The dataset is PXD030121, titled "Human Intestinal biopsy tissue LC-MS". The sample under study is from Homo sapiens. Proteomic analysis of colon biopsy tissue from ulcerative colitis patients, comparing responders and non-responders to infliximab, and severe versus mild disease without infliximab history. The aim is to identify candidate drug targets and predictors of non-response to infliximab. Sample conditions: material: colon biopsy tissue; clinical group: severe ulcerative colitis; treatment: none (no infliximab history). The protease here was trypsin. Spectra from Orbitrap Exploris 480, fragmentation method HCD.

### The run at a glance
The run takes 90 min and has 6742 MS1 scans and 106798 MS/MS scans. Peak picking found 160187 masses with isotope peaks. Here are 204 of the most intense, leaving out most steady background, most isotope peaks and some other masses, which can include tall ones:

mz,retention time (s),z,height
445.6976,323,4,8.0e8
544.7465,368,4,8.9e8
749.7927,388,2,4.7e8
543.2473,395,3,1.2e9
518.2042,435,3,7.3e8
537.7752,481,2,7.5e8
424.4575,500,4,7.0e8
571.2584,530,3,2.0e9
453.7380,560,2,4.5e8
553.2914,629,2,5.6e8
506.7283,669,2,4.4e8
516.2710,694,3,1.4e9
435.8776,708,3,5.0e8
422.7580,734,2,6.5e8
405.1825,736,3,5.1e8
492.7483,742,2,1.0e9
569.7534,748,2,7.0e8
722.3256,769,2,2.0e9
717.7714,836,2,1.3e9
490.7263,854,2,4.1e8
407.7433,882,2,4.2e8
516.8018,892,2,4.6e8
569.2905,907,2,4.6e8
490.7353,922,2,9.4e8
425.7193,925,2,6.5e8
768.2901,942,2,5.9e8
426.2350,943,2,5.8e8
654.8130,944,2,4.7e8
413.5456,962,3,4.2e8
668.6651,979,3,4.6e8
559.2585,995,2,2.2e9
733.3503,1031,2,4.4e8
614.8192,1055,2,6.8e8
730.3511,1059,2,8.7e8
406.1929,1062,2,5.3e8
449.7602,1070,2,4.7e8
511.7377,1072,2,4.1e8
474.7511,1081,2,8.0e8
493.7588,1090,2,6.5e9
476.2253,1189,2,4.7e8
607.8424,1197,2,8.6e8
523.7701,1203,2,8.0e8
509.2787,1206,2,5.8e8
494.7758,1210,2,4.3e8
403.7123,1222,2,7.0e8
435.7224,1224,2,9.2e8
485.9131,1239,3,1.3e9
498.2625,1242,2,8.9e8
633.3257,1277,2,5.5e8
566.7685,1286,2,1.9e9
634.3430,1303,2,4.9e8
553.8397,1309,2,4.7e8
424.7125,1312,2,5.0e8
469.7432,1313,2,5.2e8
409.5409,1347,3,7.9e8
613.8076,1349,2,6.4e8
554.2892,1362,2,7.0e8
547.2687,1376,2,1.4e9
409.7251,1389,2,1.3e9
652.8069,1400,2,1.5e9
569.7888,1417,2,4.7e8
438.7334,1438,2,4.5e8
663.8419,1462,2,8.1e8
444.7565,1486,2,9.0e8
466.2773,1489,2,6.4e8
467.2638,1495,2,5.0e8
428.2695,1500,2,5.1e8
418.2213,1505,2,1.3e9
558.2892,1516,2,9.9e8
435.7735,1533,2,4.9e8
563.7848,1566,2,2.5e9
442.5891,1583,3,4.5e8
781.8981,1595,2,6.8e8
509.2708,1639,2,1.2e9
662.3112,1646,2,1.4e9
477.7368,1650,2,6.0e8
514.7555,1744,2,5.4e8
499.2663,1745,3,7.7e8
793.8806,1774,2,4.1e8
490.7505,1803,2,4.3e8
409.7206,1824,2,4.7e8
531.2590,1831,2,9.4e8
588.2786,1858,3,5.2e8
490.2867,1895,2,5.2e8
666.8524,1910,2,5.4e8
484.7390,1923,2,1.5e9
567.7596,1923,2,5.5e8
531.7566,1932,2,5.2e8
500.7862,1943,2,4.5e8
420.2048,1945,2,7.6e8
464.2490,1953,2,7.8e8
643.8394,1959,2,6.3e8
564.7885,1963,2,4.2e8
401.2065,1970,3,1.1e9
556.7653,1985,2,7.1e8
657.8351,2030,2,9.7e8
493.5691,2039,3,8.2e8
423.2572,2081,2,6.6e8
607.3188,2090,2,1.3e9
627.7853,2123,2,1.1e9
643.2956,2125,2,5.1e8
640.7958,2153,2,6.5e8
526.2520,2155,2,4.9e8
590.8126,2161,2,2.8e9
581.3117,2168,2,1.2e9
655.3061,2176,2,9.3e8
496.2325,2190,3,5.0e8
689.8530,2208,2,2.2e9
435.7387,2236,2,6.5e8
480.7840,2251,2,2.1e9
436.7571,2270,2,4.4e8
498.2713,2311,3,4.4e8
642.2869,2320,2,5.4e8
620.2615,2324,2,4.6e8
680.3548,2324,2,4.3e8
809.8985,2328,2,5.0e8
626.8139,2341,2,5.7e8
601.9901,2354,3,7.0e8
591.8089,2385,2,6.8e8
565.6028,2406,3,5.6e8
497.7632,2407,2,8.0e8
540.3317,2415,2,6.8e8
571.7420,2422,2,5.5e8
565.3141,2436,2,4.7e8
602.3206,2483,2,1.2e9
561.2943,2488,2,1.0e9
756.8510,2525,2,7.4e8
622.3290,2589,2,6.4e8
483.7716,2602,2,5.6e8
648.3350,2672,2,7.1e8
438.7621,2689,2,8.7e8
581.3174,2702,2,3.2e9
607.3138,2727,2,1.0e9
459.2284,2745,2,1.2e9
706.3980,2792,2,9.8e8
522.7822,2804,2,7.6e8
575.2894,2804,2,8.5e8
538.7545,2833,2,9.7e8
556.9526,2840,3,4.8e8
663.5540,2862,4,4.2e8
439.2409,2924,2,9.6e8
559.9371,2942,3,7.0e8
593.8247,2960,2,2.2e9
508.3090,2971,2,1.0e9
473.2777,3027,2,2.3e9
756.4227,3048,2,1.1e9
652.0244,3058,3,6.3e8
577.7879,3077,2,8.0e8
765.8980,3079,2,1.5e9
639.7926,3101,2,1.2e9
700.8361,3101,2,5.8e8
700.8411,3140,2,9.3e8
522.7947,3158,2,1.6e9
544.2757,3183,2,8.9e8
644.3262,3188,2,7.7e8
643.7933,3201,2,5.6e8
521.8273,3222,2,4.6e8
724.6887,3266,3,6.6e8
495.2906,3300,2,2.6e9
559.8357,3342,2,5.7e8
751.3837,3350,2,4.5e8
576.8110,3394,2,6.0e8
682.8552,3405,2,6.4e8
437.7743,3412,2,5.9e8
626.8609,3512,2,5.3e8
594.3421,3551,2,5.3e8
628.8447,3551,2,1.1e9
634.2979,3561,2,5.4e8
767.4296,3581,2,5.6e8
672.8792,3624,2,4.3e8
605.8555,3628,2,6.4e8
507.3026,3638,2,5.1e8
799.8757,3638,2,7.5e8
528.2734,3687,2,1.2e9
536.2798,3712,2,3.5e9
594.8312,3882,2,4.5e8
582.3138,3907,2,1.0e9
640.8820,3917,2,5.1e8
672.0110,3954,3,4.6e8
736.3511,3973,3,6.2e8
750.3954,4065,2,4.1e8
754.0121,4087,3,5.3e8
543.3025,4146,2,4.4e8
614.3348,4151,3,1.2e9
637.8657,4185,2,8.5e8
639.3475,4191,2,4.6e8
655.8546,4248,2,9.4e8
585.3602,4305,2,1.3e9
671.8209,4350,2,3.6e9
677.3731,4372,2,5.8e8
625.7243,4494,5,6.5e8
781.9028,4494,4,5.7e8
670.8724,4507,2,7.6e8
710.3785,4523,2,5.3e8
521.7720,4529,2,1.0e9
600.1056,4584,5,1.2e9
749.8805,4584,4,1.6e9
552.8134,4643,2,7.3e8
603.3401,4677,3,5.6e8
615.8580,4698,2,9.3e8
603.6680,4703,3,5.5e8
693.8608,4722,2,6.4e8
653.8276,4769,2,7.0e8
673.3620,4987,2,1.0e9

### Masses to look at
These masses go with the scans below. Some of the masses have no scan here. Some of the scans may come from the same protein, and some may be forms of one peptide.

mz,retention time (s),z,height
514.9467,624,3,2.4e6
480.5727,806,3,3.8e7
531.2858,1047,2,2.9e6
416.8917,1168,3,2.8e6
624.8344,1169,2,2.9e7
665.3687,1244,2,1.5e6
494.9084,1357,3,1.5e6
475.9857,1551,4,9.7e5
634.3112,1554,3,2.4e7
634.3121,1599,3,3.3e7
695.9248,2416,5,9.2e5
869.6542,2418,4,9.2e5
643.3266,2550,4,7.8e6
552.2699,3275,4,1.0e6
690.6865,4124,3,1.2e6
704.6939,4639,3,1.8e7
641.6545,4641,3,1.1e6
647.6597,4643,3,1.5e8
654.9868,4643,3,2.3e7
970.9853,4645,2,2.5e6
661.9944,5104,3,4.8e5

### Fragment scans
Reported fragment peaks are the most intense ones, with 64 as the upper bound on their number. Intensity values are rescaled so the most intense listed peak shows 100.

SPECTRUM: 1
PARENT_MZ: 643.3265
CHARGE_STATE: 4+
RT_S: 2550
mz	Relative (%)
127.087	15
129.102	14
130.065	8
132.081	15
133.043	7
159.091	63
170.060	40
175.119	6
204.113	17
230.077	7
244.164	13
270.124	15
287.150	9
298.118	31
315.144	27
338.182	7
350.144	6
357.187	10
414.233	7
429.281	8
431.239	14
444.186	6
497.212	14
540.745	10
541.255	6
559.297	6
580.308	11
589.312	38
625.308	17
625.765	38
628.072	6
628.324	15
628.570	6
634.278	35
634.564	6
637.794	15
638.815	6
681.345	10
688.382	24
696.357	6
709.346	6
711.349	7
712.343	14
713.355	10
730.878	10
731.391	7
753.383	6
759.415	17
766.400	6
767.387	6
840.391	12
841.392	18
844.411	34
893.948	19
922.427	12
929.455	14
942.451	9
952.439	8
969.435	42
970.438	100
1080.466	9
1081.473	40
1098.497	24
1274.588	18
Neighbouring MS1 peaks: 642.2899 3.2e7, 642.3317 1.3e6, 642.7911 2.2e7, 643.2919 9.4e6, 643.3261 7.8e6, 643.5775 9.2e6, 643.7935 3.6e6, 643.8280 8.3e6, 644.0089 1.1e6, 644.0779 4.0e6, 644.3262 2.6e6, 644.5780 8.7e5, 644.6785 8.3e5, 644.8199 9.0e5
ID: QWINK[Carbamyl]AVGDKLPEC[Carbamidomethyl]EAVC[Carbamidomethyl]GKPK, 0.40
Protein: Haptoglobin (HP, P00738) (or a close relative), if the peptide is right
Peak identities: y1-H2O at 129.102 | imm(C(cam)) at 133.043 | imm(W) at 159.091 | y2 at 244.164 | a2 at 287.150 | b2-NH3 at 298.118 | b2 at 315.144 | b5(2+) at 357.187 | internal-GDKL at 414.233 | y4 at 429.281 | y5 at 589.312 | y11(2+) at 637.794 | parent-H2O(4+) at 638.815 | y6 at 688.382 | b5-NH3 at 696.357 | b13-NH3(2+) at 753.383 | y7 at 759.415 | b6-H2O at 766.400 | b6-NH3 at 767.387 | y15(2+) at 844.411 | y16(2+) at 893.948 | y17(2+) at 929.455 | y11 at 1274.588

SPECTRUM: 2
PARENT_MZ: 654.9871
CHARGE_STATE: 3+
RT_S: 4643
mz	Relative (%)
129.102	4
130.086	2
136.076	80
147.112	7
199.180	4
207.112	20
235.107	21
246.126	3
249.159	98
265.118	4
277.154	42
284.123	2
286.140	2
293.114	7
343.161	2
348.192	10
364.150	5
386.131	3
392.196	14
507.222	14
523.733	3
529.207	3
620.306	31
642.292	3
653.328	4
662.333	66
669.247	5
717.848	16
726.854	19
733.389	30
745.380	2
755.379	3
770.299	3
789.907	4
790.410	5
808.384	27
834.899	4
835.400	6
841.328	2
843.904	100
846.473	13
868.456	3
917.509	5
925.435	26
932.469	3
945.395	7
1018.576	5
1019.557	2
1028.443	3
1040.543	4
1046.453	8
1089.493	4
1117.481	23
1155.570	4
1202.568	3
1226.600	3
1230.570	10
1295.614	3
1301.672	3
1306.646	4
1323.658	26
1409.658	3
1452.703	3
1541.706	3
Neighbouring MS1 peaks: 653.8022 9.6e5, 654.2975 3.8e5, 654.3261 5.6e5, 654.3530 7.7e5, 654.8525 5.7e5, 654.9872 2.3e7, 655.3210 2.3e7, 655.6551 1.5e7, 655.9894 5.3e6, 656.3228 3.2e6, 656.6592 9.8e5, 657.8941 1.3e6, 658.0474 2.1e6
ID: LYAYEPADTALLLDNMK + a sodium ion in place of a proton (+21.982 Da) (site open), 0.90
Protein: Anterior gradient protein 2 homolog (AGR2, O95994)
Peak identities: y1-H2O at 129.102 | y1-NH3 at 130.086 | imm(Y) at 136.076 | y1 at 147.112 | internal-YA-CO at 207.112 | internal-YA at 235.107 | a2 at 249.159 | internal-YE-CO at 265.118 | b2 at 277.154 | internal-YE at 293.114 | internal-LDN at 343.161 | b3 at 348.192 | internal-AYE at 364.150 | y3 at 392.196 | y4 at 507.222 | y5 at 620.306 | y12-H2O(2+) at 653.328 | y12(2+) at 662.333 | y13-H2O(2+) at 717.848 | y13(2+) at 726.854 | y6 at 733.389 | b7 at 808.384 | y15-H2O(2+) at 834.899 | y15-H2O(2+) M+1 at 835.400 | y15(2+) at 843.904 | y7 at 846.473 | y8 at 917.509 | y16(2+) at 925.435 | b8 at 945.395 | a10 at 1089.493 | b10 at 1117.481 | y10 at 1155.570 | a11 at 1202.568 | y11 at 1226.600 | b11 at 1230.570 | y12 at 1323.658 | y13 at 1452.703

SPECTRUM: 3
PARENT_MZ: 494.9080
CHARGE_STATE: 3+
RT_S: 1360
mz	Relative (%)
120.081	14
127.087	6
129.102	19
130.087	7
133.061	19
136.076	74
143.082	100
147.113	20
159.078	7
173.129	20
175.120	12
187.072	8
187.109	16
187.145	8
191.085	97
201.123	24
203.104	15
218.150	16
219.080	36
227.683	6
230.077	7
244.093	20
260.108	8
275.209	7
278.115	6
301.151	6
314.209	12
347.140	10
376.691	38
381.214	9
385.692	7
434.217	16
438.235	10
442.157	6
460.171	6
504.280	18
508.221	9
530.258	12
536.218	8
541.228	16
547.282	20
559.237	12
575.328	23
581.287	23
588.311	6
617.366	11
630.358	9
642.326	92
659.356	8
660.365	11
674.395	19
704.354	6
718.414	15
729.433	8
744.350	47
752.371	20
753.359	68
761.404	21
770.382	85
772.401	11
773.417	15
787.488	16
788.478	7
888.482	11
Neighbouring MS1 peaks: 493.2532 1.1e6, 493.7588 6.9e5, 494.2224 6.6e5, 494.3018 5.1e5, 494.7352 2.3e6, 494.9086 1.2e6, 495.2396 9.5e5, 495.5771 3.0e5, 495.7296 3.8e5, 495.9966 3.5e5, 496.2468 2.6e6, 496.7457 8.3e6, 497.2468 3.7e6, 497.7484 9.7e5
ID: TEGDGVYTLNDK[Carbamyl]K, 0.70
Protein: Haptoglobin (HP, P00738) (or a close relative), if the peptide is right
Peak identities: y1-H2O at 129.102 | y1-NH3 at 130.087 | imm(Y) at 136.076 | y1 at 147.113 | a2 at 203.104 | y6(2+) at 381.214 | b5-H2O at 442.157 | b5 at 460.171 | y4-NH3 at 530.258 | b6-H2O at 541.228 | y4 at 547.282 | b6 at 559.237 | y5 at 660.365 | y6 at 761.404

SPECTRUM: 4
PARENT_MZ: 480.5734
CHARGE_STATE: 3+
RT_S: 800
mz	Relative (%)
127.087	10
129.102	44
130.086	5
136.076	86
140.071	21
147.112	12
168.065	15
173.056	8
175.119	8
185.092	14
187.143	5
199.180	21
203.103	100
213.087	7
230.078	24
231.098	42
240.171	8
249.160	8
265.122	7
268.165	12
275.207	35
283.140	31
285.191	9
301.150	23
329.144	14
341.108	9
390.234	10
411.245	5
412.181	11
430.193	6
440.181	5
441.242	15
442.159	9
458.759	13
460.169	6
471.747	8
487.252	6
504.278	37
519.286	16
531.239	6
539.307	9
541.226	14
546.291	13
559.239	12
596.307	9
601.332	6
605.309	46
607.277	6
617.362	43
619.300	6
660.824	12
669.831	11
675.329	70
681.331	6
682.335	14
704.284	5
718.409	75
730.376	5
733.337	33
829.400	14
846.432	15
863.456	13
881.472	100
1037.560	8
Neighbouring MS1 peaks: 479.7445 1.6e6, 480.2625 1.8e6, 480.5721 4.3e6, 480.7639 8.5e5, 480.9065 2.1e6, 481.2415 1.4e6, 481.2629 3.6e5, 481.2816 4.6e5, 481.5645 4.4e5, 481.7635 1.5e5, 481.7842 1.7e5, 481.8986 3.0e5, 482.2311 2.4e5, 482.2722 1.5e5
ID: TEGDGVYTLNDKK, 0.99
Protein: Haptoglobin (HP, P00738) (or a close relative)
Peak identities: y1-H2O at 129.102 | y1-NH3 at 130.086 | imm(Y) at 136.076 | y1 at 147.112 | internal-GD at 173.056 | a2 at 203.103 | b2-H2O at 213.087 | internal-ND at 230.078 | b2 at 231.098 | y2 at 275.207 | internal-GDGV at 329.144 | y3 at 390.234 | y7(2+) at 441.242 | b5-H2O at 442.159 | b5 at 460.169 | y4-NH3 at 487.252 | y4 at 504.278 | y9(2+) at 519.286 | a6 at 531.239 | b6-H2O at 541.226 | b6 at 559.239 | y11-H2O(2+) at 596.307 | y11(2+) at 605.309 | y5 at 617.362 | y12-H2O(2+) at 660.824 | y12(2+) at 669.831 | b7-H2O at 704.284 | y6 at 718.409 | y7-H2O at 863.456 | y7 at 881.472 | y9 at 1037.560

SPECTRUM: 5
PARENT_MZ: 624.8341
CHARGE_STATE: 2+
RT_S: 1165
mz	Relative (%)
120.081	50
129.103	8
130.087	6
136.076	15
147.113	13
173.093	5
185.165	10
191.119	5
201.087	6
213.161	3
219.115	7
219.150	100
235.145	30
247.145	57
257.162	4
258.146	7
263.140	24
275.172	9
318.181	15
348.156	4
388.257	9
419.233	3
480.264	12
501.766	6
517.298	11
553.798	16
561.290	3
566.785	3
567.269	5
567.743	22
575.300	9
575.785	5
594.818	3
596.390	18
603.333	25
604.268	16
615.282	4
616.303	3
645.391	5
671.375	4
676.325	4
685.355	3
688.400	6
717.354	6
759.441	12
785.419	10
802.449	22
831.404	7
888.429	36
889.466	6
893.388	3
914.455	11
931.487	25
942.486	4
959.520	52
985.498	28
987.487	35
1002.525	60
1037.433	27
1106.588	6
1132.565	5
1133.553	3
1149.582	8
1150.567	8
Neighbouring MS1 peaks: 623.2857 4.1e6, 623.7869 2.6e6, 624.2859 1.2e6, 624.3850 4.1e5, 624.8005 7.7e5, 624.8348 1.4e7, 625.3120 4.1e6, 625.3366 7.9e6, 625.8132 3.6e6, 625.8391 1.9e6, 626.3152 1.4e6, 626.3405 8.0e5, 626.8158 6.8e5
ID: VFAENK[Carbamyl]EIQK, 0.90
Protein: Anterior gradient protein 2 homolog (AGR2, O95994)
Peak identities: imm(F) at 120.081 | y1-H2O at 129.103 | y1-NH3 at 130.087 | y1 at 147.113 | internal-AE-CO at 173.093 | internal-FA-CO at 191.119 | internal-AE at 201.087 | internal-FA at 219.115 | a2 at 219.150 | b2 at 247.145 | y2-H2O at 257.162 | y2-NH3 at 258.146 | y2 at 275.172 | b3 at 318.181 | internal-FAE at 348.156 | y3 at 388.257 | y8(2+) at 501.766 | y4 at 517.298 | y9-NH3(2+) at 566.785 | y9(2+) at 575.300 | y5-NH3 at 671.375 | y5 at 688.400 | y6-NH3 at 785.419 | y6 at 802.449 | y7-NH3 at 914.455 | y7 at 931.487 | y8-NH3 at 985.498 | y8 at 1002.525 | y9-NH3 at 1132.565

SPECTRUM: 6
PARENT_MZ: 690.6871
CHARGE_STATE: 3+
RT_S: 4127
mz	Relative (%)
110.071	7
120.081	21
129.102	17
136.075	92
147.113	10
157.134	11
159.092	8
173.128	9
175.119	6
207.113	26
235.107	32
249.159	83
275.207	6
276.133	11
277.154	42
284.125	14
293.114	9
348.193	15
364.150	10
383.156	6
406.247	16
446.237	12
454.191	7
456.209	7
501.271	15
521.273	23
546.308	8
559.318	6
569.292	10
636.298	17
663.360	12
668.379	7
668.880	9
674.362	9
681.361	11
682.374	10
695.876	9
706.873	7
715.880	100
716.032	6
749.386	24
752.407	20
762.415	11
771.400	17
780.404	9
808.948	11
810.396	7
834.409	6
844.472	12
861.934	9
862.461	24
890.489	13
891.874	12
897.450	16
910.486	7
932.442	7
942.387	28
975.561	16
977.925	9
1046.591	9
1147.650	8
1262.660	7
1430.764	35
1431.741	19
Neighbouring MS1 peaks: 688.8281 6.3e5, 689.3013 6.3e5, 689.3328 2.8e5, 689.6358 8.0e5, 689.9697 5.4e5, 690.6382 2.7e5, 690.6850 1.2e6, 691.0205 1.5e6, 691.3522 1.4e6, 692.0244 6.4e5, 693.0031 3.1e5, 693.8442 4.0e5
Compared with scan 2, the neutral mass is about 107.10 Da heavier. The peaks in common include scan 2's b2, b3 and y1. Shifted by that mass, divided by the ion's charge: that scan's y10 to 1262.660 (y11 here), y12 to 1430.764 (y13 here), y12(2+) to 715.880 (y13(2+) here), y13(2+) to 780.404 (y14(2+) here), y15(2+) to 897.450 (y16(2+) here).
ID: LYAYEPADTALLLDN[Deamidated]MKK, 0.99
Protein: Anterior gradient protein 2 homolog (AGR2, O95994)
Peak identities: y1-H2O at 129.102 | imm(Y) at 136.075 | y1 at 147.113 | internal-YA-CO at 207.113 | internal-YA at 235.107 | a2 at 249.159 | y2 at 275.207 | b2 at 277.154 | internal-PAD at 284.125 | internal-YE at 293.114 | b3 at 348.193 | internal-AYE at 364.150 | y3 at 406.247 | internal-PADTA at 456.209 | y4 at 521.273 | internal-PADTAL at 569.292 | y5 at 636.298 | y13-H2O(2+) at 706.873 | y13(2+) at 715.880 | y6 at 749.386 | y14-H2O(2+) at 771.400 | y14(2+) at 780.404 | y7-H2O at 844.472 | y15(2+) at 861.934 | y7 at 862.461 | y16(2+) at 897.450 | y8 at 975.561 | y9 at 1046.591 | y10 at 1147.650 | y11 at 1262.660 | y13 at 1430.764

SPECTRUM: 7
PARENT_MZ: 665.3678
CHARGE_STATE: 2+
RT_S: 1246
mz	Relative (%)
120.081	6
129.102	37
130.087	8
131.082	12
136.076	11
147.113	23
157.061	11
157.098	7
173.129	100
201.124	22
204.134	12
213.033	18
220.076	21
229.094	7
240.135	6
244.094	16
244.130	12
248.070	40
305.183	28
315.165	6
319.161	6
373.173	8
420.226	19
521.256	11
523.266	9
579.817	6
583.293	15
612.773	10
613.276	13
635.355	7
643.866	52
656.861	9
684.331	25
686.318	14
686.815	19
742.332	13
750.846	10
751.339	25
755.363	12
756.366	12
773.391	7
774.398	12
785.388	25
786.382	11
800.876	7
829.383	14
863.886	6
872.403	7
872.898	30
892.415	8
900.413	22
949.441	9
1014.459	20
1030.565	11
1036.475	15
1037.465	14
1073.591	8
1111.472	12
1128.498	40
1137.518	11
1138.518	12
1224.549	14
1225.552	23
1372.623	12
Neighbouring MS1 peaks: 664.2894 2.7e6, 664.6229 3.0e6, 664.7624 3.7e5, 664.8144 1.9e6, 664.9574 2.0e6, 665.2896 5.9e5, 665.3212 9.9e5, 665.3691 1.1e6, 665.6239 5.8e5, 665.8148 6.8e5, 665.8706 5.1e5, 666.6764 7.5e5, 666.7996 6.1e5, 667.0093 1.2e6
ID: KQWINK[Carbamyl]AVGDK, 0.40
Protein: Haptoglobin (HP, P00738) (or a close relative), if the peptide is right
Peak identities: y1-H2O at 129.102 | y1-NH3 at 130.087 | y1 at 147.113 | b2-NH3 at 240.135 | y2-H2O at 244.130 | y3 at 319.161 | parent-NH3(2+) at 656.861 | y7 at 774.398 | y9 at 1073.591

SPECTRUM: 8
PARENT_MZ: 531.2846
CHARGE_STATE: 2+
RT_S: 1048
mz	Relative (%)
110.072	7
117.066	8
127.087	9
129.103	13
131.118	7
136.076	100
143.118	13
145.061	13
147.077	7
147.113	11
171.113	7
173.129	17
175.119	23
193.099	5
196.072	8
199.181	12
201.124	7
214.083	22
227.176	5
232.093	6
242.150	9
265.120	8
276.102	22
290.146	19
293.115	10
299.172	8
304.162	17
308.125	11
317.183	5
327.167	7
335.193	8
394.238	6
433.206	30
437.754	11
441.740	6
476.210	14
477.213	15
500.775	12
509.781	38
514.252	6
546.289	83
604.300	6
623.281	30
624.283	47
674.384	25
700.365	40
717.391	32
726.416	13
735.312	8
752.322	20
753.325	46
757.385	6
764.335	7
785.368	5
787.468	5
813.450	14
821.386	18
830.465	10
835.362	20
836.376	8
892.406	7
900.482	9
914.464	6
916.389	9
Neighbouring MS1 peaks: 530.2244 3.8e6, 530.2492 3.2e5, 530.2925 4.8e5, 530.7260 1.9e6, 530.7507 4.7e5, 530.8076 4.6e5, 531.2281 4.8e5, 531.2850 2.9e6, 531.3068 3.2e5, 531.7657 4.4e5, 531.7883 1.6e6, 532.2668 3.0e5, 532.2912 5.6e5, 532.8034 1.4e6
ID: GSSLK[Carbamyl]IEER, 0.90
Protein: Caldesmon (CALD1, Q05682)
Peak identities: a2 at 117.066 | b2 at 145.061 | y1 at 175.119 | b3-H2O at 214.083 | b3 at 232.093 | y2 at 304.162 | b4-H2O at 327.167 | y3 at 433.206 | y4 at 546.289 | y5-NH3 at 700.365 | y5 at 717.391 | y6-NH3 at 813.450 | y7-NH3 at 900.482

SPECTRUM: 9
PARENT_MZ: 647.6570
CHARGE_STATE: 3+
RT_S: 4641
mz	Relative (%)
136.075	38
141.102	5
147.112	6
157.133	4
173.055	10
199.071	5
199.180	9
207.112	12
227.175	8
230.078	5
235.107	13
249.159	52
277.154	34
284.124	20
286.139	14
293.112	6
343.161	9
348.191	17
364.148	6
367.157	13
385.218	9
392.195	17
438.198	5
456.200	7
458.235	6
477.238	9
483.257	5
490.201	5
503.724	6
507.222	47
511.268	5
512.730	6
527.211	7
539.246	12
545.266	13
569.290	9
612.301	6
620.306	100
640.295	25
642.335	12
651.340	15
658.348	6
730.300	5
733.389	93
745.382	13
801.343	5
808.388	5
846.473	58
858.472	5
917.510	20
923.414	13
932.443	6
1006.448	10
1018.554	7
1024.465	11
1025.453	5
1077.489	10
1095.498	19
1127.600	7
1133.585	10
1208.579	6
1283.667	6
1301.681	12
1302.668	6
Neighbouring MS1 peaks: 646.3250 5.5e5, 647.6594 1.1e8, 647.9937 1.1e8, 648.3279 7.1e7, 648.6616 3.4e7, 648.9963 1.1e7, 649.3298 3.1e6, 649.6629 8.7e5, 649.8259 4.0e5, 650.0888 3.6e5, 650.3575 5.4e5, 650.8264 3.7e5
Compared with scan 2, the neutral mass is about 21.99 Da lighter. The peaks in common include that scan's b7, y1, y3, y4, y5, y6, y7 and y8. Moved by the same mass: that scan's b8 to 923.414, b10 to 1095.498, b11 to 1208.579, y10 to 1133.585, y12 to 1301.681.
ID: LYAYEPADTALLLDNMK, 0.99
Protein: Anterior gradient protein 2 homolog (AGR2, O95994)
Peak identities: imm(Y) at 136.075 | y1 at 147.112 | internal-LL-CO at 199.180 | internal-YA-CO at 207.112 | internal-LL at 227.175 | internal-DN at 230.078 | internal-YA at 235.107 | a2 at 249.159 | b2 at 277.154 | internal-PAD at 284.124 | internal-YE at 293.112 | internal-LDN at 343.161 | b3 at 348.191 | internal-AYE at 364.148 | y3 at 392.195 | y4-NH3 at 490.201 | y4 at 507.222 | internal-YAYE at 527.211 | internal-PADTAL at 569.290 | a5 at 612.301 | y5 at 620.306 | b5 at 640.295 | y12-H2O(2+) at 642.335 | y12(2+) at 651.340 | y6 at 733.389 | b7 at 808.388 | y7 at 846.473 | y8 at 917.510 | b8 at 923.414 | b9-H2O at 1006.448 | y9 at 1018.554 | b9 at 1024.465 | b10-H2O at 1077.489 | b10 at 1095.498 | y10 at 1133.585 | b11 at 1208.579 | y12-H2O at 1283.667 | y12 at 1301.681

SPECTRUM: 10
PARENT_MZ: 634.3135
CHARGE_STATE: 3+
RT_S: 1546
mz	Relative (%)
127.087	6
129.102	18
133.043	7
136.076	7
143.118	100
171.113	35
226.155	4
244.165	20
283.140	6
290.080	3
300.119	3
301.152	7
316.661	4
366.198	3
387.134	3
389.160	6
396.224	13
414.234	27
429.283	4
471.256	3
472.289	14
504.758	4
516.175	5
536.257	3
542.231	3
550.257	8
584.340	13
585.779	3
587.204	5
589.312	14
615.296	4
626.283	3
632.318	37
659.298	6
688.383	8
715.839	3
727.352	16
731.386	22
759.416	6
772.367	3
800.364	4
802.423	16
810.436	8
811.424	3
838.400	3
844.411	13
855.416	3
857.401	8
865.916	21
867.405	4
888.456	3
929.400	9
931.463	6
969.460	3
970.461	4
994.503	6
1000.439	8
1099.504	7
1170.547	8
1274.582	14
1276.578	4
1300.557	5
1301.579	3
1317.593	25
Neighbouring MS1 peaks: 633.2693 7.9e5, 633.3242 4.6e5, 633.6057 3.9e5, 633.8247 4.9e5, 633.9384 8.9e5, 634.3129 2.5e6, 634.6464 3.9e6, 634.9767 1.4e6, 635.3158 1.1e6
ID: AVGDKLPEC[Carbamidomethyl]EAVC[Carbamidomethyl]GK[Carbamyl]PK, 0.90
Protein: Haptoglobin (HP, P00738) (or a close relative)
Peak identities: y1-H2O at 129.102 | imm(C(cam)) at 133.043 | a2 at 143.118 | b2 at 171.113 | y2-H2O at 226.155 | y2 at 244.165 | internal-EC[Carbamidomethyl] at 290.080 | internal-GDK at 301.152 | y5(2+) at 316.661 | y6(2+) at 366.198 | internal-PEC[Carbamidomethyl] at 387.134 | internal-C[Carbamidomethyl]GK[Carbamyl] at 389.160 | internal-GDKL at 414.234 | b5 at 471.256 | y4 at 472.289 | internal-PEC[Carbamidomethyl]E at 516.175 | b10(2+) at 550.257 | b6 at 584.340 | b11(2+) at 585.779 | y5-NH3 at 615.296 | y5 at 632.318 | y11(2+) at 659.298 | y12(2+) at 715.839 | y6 at 731.386 | y7 at 802.423 | b8 at 810.436 | y15-NH3(2+) at 857.401 | y15(2+) at 865.916 | y8 at 931.463 | b9 at 970.461 | b10 at 1099.504 | b11 at 1170.547 | y11-NH3 at 1300.557 | y11 at 1317.593

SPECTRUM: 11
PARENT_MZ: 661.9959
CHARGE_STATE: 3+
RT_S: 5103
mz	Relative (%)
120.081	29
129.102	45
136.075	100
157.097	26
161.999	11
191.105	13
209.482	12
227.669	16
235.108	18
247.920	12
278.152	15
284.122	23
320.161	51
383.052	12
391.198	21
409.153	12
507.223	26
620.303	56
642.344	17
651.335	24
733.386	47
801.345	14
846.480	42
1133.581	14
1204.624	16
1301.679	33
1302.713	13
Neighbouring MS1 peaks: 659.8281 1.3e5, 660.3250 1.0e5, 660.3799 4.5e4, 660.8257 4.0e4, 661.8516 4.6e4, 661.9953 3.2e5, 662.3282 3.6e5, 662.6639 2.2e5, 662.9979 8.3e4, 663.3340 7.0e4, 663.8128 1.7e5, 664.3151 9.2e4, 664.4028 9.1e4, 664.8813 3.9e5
Relative to scan 9, this peptide measures about 43.02 Da heavier. Recurring here: scan 9's y4, y5, y6, y7, y10, y12 and y12(2+). Moved by the same mass: that scan's b2 to 320.161, b3 to 391.198.
ID: [Carbamyl]-LYAYEPADTALLLDNMK, 0.85
Protein: Anterior gradient protein 2 homolog (AGR2, O95994)
Peak identities: a1 at 129.102 | imm(Y) at 136.075 | b1 at 157.097 | internal-YA at 235.108 | y2 at 278.152 | internal-PAD at 284.122 | b2 at 320.161 | b3 at 391.198 | y4 at 507.223 | y5 at 620.303 | y12-H2O(2+) at 642.344 | y12(2+) at 651.335 | y6 at 733.386 | y7 at 846.480 | y10 at 1133.581 | y11 at 1204.624 | y12 at 1301.679

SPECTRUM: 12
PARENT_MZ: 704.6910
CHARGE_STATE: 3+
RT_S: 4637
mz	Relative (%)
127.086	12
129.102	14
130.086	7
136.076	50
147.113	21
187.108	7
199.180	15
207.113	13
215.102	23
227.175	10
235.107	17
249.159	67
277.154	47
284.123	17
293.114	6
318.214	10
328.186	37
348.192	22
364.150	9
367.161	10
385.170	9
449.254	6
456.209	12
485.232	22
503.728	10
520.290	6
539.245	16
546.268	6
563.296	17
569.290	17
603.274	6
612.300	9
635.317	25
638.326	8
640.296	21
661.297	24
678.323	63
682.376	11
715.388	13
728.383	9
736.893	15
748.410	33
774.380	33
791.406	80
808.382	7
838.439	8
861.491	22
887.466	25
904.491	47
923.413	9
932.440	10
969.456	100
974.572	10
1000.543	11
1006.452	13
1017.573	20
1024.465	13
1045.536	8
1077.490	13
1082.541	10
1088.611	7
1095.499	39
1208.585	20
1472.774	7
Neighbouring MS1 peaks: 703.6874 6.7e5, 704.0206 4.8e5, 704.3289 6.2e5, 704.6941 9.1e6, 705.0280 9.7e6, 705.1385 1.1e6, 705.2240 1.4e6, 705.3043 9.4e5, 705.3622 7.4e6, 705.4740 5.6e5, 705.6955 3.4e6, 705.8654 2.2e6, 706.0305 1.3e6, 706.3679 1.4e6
Relative to scan 6, the neutral mass is about 42.01 Da heavier. Shared peaks include that scan's b2, b3 and y1. Moved by the same mass: that scan's y4 to 563.296, y5 to 678.323, y6 to 791.406, y7 to 904.491, y8 to 1017.573.
ID: LYAYEPADTALLLDNMK[Carbamyl]K, 0.90
Protein: Anterior gradient protein 2 homolog (AGR2, O95994)
Peak identities: y1-H2O at 129.102 | y1-NH3 at 130.086 | imm(Y) at 136.076 | y1 at 147.113 | internal-LL-CO at 199.180 | internal-YA-CO at 207.113 | internal-LL at 227.175 | internal-YA at 235.107 | a2 at 249.159 | b2 at 277.154 | internal-PAD at 284.123 | internal-YE at 293.114 | y2 at 318.214 | b3 at 348.192 | internal-AYE at 364.150 | internal-PADT at 385.170 | y3 at 449.254 | internal-PADTA at 456.209 | y4-NH3 at 546.268 | y4 at 563.296 | internal-PADTAL at 569.290 | a5 at 612.300 | b5 at 640.296 | y5-NH3 at 661.297 | y5 at 678.323 | y13-NH3(2+) at 728.383 | y13(2+) at 736.893 | y6-NH3 at 774.380 | y6 at 791.406 | b7 at 808.382 | y7-NH3 at 887.466 | y7 at 904.491 | b8 at 923.413 | y8-NH3 at 1000.543 | b9-H2O at 1006.452 | y8 at 1017.573 | b9 at 1024.465 | b10-H2O at 1077.490 | y9 at 1088.611 | b10 at 1095.499 | b11 at 1208.585 | y13 at 1472.774

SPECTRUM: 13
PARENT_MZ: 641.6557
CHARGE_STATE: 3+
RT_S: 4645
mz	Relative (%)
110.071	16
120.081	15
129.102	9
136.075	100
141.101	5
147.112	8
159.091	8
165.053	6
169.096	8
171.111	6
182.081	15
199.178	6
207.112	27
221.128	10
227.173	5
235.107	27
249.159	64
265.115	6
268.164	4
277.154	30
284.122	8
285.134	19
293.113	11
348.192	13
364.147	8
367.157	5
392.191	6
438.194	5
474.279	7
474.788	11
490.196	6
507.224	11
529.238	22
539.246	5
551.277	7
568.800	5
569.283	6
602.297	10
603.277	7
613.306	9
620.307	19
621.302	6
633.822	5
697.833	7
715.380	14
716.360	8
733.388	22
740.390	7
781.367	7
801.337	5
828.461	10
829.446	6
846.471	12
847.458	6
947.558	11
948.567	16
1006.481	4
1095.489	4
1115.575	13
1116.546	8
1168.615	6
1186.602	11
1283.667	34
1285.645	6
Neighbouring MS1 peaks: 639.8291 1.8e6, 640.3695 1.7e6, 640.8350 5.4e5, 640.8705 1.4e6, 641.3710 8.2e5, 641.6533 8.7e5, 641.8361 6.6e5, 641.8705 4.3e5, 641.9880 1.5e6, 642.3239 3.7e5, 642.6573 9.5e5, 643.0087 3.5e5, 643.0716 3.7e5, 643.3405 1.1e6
ID: none found

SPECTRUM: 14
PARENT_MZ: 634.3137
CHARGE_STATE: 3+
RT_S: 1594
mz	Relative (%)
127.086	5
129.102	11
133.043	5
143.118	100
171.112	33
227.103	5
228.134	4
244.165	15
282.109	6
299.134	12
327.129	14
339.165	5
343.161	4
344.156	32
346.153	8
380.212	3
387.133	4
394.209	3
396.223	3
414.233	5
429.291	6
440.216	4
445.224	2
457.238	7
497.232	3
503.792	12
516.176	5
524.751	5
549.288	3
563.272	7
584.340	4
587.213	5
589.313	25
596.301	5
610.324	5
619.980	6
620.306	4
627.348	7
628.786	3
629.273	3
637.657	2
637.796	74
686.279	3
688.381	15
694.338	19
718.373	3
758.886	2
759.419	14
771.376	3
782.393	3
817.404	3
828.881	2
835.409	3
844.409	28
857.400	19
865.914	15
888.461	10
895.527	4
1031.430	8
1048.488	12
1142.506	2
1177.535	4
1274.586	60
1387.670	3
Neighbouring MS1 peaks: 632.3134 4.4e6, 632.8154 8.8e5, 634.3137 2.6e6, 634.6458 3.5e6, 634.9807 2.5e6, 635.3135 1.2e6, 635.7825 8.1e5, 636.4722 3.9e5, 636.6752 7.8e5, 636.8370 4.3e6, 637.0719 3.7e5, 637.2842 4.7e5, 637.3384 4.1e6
The same precursor as scan 10. A modification may sit on another residue here, which would move the fragments between the two sites. Recurring here: scan 10's b2, y2 and y15(2+).
ID: AVGDK[Carbamyl]LPEC[Carbamidomethyl]EAVC[Carbamidomethyl]GKPK, 0.90
Protein: Haptoglobin (HP, P00738) (or a close relative)
Peak identities: y1-H2O at 129.102 | imm(C(cam)) at 133.043 | a2 at 143.118 | b2 at 171.112 | internal-PE at 227.103 | b3 at 228.134 | y2 at 244.165 | b4 at 343.161 | internal-GDK[Carbamyl] at 344.156 | internal-C[Carbamidomethyl]GK at 346.153 | y7(2+) at 380.212 | internal-PEC[Carbamidomethyl] at 387.133 | internal-VC[Carbamidomethyl]GK at 445.224 | internal-GDK[Carbamyl]L at 457.238 | b5-NH3 at 497.232 | internal-PEC[Carbamidomethyl]E at 516.176 | y9(2+) at 524.751 | internal-PEC[Carbamidomethyl]EA at 587.213 | y5 at 589.313 | b6-NH3 at 610.324 | b6 at 627.348 | y11-H2O(2+) at 628.786 | y11(2+) at 637.796 | internal-PEC[Carbamidomethyl]EAV at 686.279 | y6 at 688.381 | y12(2+) at 694.338 | y7 at 759.419 | y13-NH3(2+) at 771.376 | y14-NH3(2+) at 828.881 | y15-NH3(2+) at 857.400 | y15(2+) at 865.914 | y8 at 888.461 | y9 at 1048.488 | b10 at 1142.506 | y10 at 1177.535 | y11 at 1274.586 | y12 at 1387.670

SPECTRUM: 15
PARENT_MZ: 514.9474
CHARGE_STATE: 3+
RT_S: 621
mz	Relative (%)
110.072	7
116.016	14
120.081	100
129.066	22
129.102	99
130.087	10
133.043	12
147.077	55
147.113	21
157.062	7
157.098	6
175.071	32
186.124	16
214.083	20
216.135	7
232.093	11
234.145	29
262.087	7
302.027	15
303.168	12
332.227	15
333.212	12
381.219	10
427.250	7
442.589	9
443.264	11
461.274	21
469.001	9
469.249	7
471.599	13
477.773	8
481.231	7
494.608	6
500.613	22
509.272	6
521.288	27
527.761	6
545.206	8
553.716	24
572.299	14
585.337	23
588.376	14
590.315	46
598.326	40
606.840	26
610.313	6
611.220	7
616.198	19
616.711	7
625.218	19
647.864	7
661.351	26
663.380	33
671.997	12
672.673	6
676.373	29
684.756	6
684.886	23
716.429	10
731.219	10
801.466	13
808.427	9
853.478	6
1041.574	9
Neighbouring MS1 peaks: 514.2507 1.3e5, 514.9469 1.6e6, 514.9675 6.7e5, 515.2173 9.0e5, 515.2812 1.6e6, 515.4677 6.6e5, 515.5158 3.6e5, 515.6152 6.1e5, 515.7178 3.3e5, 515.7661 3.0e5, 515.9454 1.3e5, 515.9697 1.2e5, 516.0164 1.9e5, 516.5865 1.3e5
ID: SSGVK[Carbamyl]STHQAAIVSK, 0.90
Protein: Caldesmon (CALD1, Q05682)
Peak identities: imm(H) at 110.072 | y1-H2O at 129.102 | y1-NH3 at 130.087 | a2 at 147.077 | y1 at 147.113 | b2-H2O at 157.062 | b2 at 175.071 | b3-H2O at 214.083 | y2-H2O at 216.135 | b3 at 232.093 | y2 at 234.145 | y3 at 333.212 | y8(2+) at 427.250 | y9(2+) at 477.773 | parent-NH3(3+) at 509.272 | y10(2+) at 521.288 | y6 at 588.376 | y11-NH3(2+) at 598.326 | y11(2+) at 606.840 | y12-NH3(2+) at 647.864 | y13-NH3(2+) at 676.373 | y13(2+) at 684.886 | y7 at 716.429 | y8 at 853.478 | y10 at 1041.574

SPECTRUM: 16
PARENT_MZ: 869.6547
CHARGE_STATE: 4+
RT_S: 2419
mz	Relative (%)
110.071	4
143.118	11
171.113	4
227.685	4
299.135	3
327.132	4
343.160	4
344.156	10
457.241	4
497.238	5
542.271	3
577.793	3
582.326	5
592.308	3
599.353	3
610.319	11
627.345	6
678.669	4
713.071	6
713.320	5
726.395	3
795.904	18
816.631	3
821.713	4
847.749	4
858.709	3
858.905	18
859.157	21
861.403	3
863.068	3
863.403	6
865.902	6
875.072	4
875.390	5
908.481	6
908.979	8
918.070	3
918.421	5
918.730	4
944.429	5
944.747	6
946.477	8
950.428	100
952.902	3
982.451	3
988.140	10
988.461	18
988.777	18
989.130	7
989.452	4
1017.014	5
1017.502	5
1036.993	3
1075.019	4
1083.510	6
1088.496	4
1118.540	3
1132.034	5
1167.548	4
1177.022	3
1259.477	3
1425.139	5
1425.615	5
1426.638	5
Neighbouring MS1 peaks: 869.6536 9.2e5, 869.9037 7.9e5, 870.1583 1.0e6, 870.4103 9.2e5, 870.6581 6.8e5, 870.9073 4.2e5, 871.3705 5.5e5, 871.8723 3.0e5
ID: AVGDK[Carbamyl]LPEC[Carbamidomethyl]EADDGC[Carbamidomethyl]PKPPEIAHGYVEHSVR, 0.90
Protein: Haptoglobin (HP, P00738)
Peak identities: imm(H) at 110.071 | a2 at 143.118 | b2 at 171.113 | b4 at 343.160 | internal-GDK[Carbamyl] at 344.156 | internal-GDK[Carbamyl]L at 457.241 | b5-NH3 at 497.238 | y9(2+) at 542.271 | y10(2+) at 577.793 | a6 at 599.353 | b6-NH3 at 610.319 | b6 at 627.345 | y6 at 726.395 | y14(2+) at 795.904 | y22(3+) at 821.713 | b24(3+) at 863.068 | b24(3+) M+1 at 863.403 | y23(3+) at 875.072 | y16(2+) at 908.481 | y16(2+) M+1 at 908.979 | y24(3+) at 918.070 | y8 at 946.477 | b26(3+) at 950.428 | y18(2+) at 1017.014 | y28(3+) at 1083.510 | y20(2+) at 1132.034 | y21(2+) at 1167.548 | b26(2+) at 1425.139 | b13-H2O at 1425.615

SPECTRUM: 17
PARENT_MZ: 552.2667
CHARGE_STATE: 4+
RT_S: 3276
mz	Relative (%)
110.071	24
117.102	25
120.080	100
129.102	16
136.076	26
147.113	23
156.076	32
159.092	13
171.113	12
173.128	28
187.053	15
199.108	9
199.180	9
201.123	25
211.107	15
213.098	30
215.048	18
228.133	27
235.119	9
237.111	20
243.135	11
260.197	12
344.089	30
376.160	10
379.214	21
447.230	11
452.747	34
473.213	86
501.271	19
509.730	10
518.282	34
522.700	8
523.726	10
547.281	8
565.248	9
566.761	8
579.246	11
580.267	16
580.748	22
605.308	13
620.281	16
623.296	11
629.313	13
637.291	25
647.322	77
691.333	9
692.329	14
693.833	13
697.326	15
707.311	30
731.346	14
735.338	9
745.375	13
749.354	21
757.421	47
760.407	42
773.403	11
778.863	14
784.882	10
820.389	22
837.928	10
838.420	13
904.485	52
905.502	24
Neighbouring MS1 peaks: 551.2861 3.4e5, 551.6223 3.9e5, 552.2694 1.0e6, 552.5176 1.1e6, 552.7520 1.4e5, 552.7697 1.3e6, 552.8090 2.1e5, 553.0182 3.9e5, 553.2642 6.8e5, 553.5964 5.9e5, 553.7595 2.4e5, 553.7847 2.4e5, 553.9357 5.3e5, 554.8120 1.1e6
ID: VQGSC[Carbamidomethyl]EGAHPHLLLSFPYGH, 0.99
Protein: Macrosialin (CD68, P34810)
Peak identities: imm(H) at 110.071 | imm(F) at 120.080 | imm(Y) at 136.076 | y1 at 156.076 | b2-NH3 at 211.107 | y2 at 213.098 | b2 at 228.133 | y4(2+) at 237.111 | y3 at 376.160 | y4 at 473.213 | b11(2+) at 580.748 | y5 at 620.281 | b12(2+) at 637.291 | b13(2+) at 693.833 | y6 at 707.311 | y14(2+) at 773.403 | b15-H2O(2+) at 784.882 | y7 at 820.389 | y15(2+) at 837.928

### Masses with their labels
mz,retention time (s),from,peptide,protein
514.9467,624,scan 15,SSGVK[Carbamyl]STHQAAIVSK,CALD1
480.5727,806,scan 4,TEGDGVYTLNDKK,HP (or a close relative)
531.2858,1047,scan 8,GSSLK[Carbamyl]IEER,CALD1
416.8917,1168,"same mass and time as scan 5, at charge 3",VFAENK[Carbamyl]EIQK,AGR2
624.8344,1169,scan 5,VFAENK[Carbamyl]EIQK,AGR2
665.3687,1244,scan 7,KQWINK[Carbamyl]AVGDK (only a guess),"HP (or a close relative), if the peptide is right"
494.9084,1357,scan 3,TEGDGVYTLNDK[Carbamyl]K (uncertain),"HP (or a close relative), if the peptide is right"
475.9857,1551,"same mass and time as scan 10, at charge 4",AVGDKLPEC[Carbamidomethyl]EAVC[Carbamidomethyl]GK[Carbamyl]PK,HP (or a close relative)
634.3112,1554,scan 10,AVGDKLPEC[Carbamidomethyl]EAVC[Carbamidomethyl]GK[Carbamyl]PK,HP (or a close relative)
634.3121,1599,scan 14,AVGDK[Carbamyl]LPEC[Carbamidomethyl]EAVC[Carbamidomethyl]GKPK,HP (or a close relative)
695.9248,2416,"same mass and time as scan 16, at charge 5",AVGDK[Carbamyl]LPEC[Carbamidomethyl]EADDGC[Carbamidomethyl]PKPPEIAHGYVEHSVR,HP
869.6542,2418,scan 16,AVGDK[Carbamyl]LPEC[Carbamidomethyl]EADDGC[Carbamidomethyl]PKPPEIAHGYVEHSVR,HP
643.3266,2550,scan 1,QWINK[Carbamyl]AVGDKLPEC[Carbamidomethyl]EAVC[Carbamidomethyl]GKPK (only a guess),"HP (or a close relative), if the peptide is right"
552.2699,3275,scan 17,VQGSC[Carbamidomethyl]EGAHPHLLLSFPYGH,CD68
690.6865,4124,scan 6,LYAYEPADTALLLDN[Deamidated]MKK,AGR2
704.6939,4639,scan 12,LYAYEPADTALLLDNMK[Carbamyl]K,AGR2
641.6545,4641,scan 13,unlabelled,-
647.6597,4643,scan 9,LYAYEPADTALLLDNMK,AGR2
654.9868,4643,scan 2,"LYAYEPADTALLLDNMK and a sodium ion in place of a proton (+21.982 Da), position not fixed by the fragments",AGR2
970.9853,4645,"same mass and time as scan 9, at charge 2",LYAYEPADTALLLDNMK,AGR2
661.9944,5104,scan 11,[Carbamyl]-LYAYEPADTALLLDNMK,AGR2

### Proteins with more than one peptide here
- Scans 2, 5, 6, 9, 11 and 12: 3 peptides of Anterior gradient protein 2 homolog (AGR2, O95994). These scans cover residues 90-99 and 149-166 of its 175 residues.
- Scans 4, 10, 14 and 16: 3 peptides of Haptoglobin (HP, P00738). These scans cover residues 60-72, 78-108 and 137-153 of its 406 residues. 2 of the peptides could also come from a close relative. Scans 1, 3 and 7 may belong here too.
- Scans 8 and 15: 2 peptides of Caldesmon (CALD1, Q05682). These scans cover residues 641-649 and 660-674 of its 793 residues.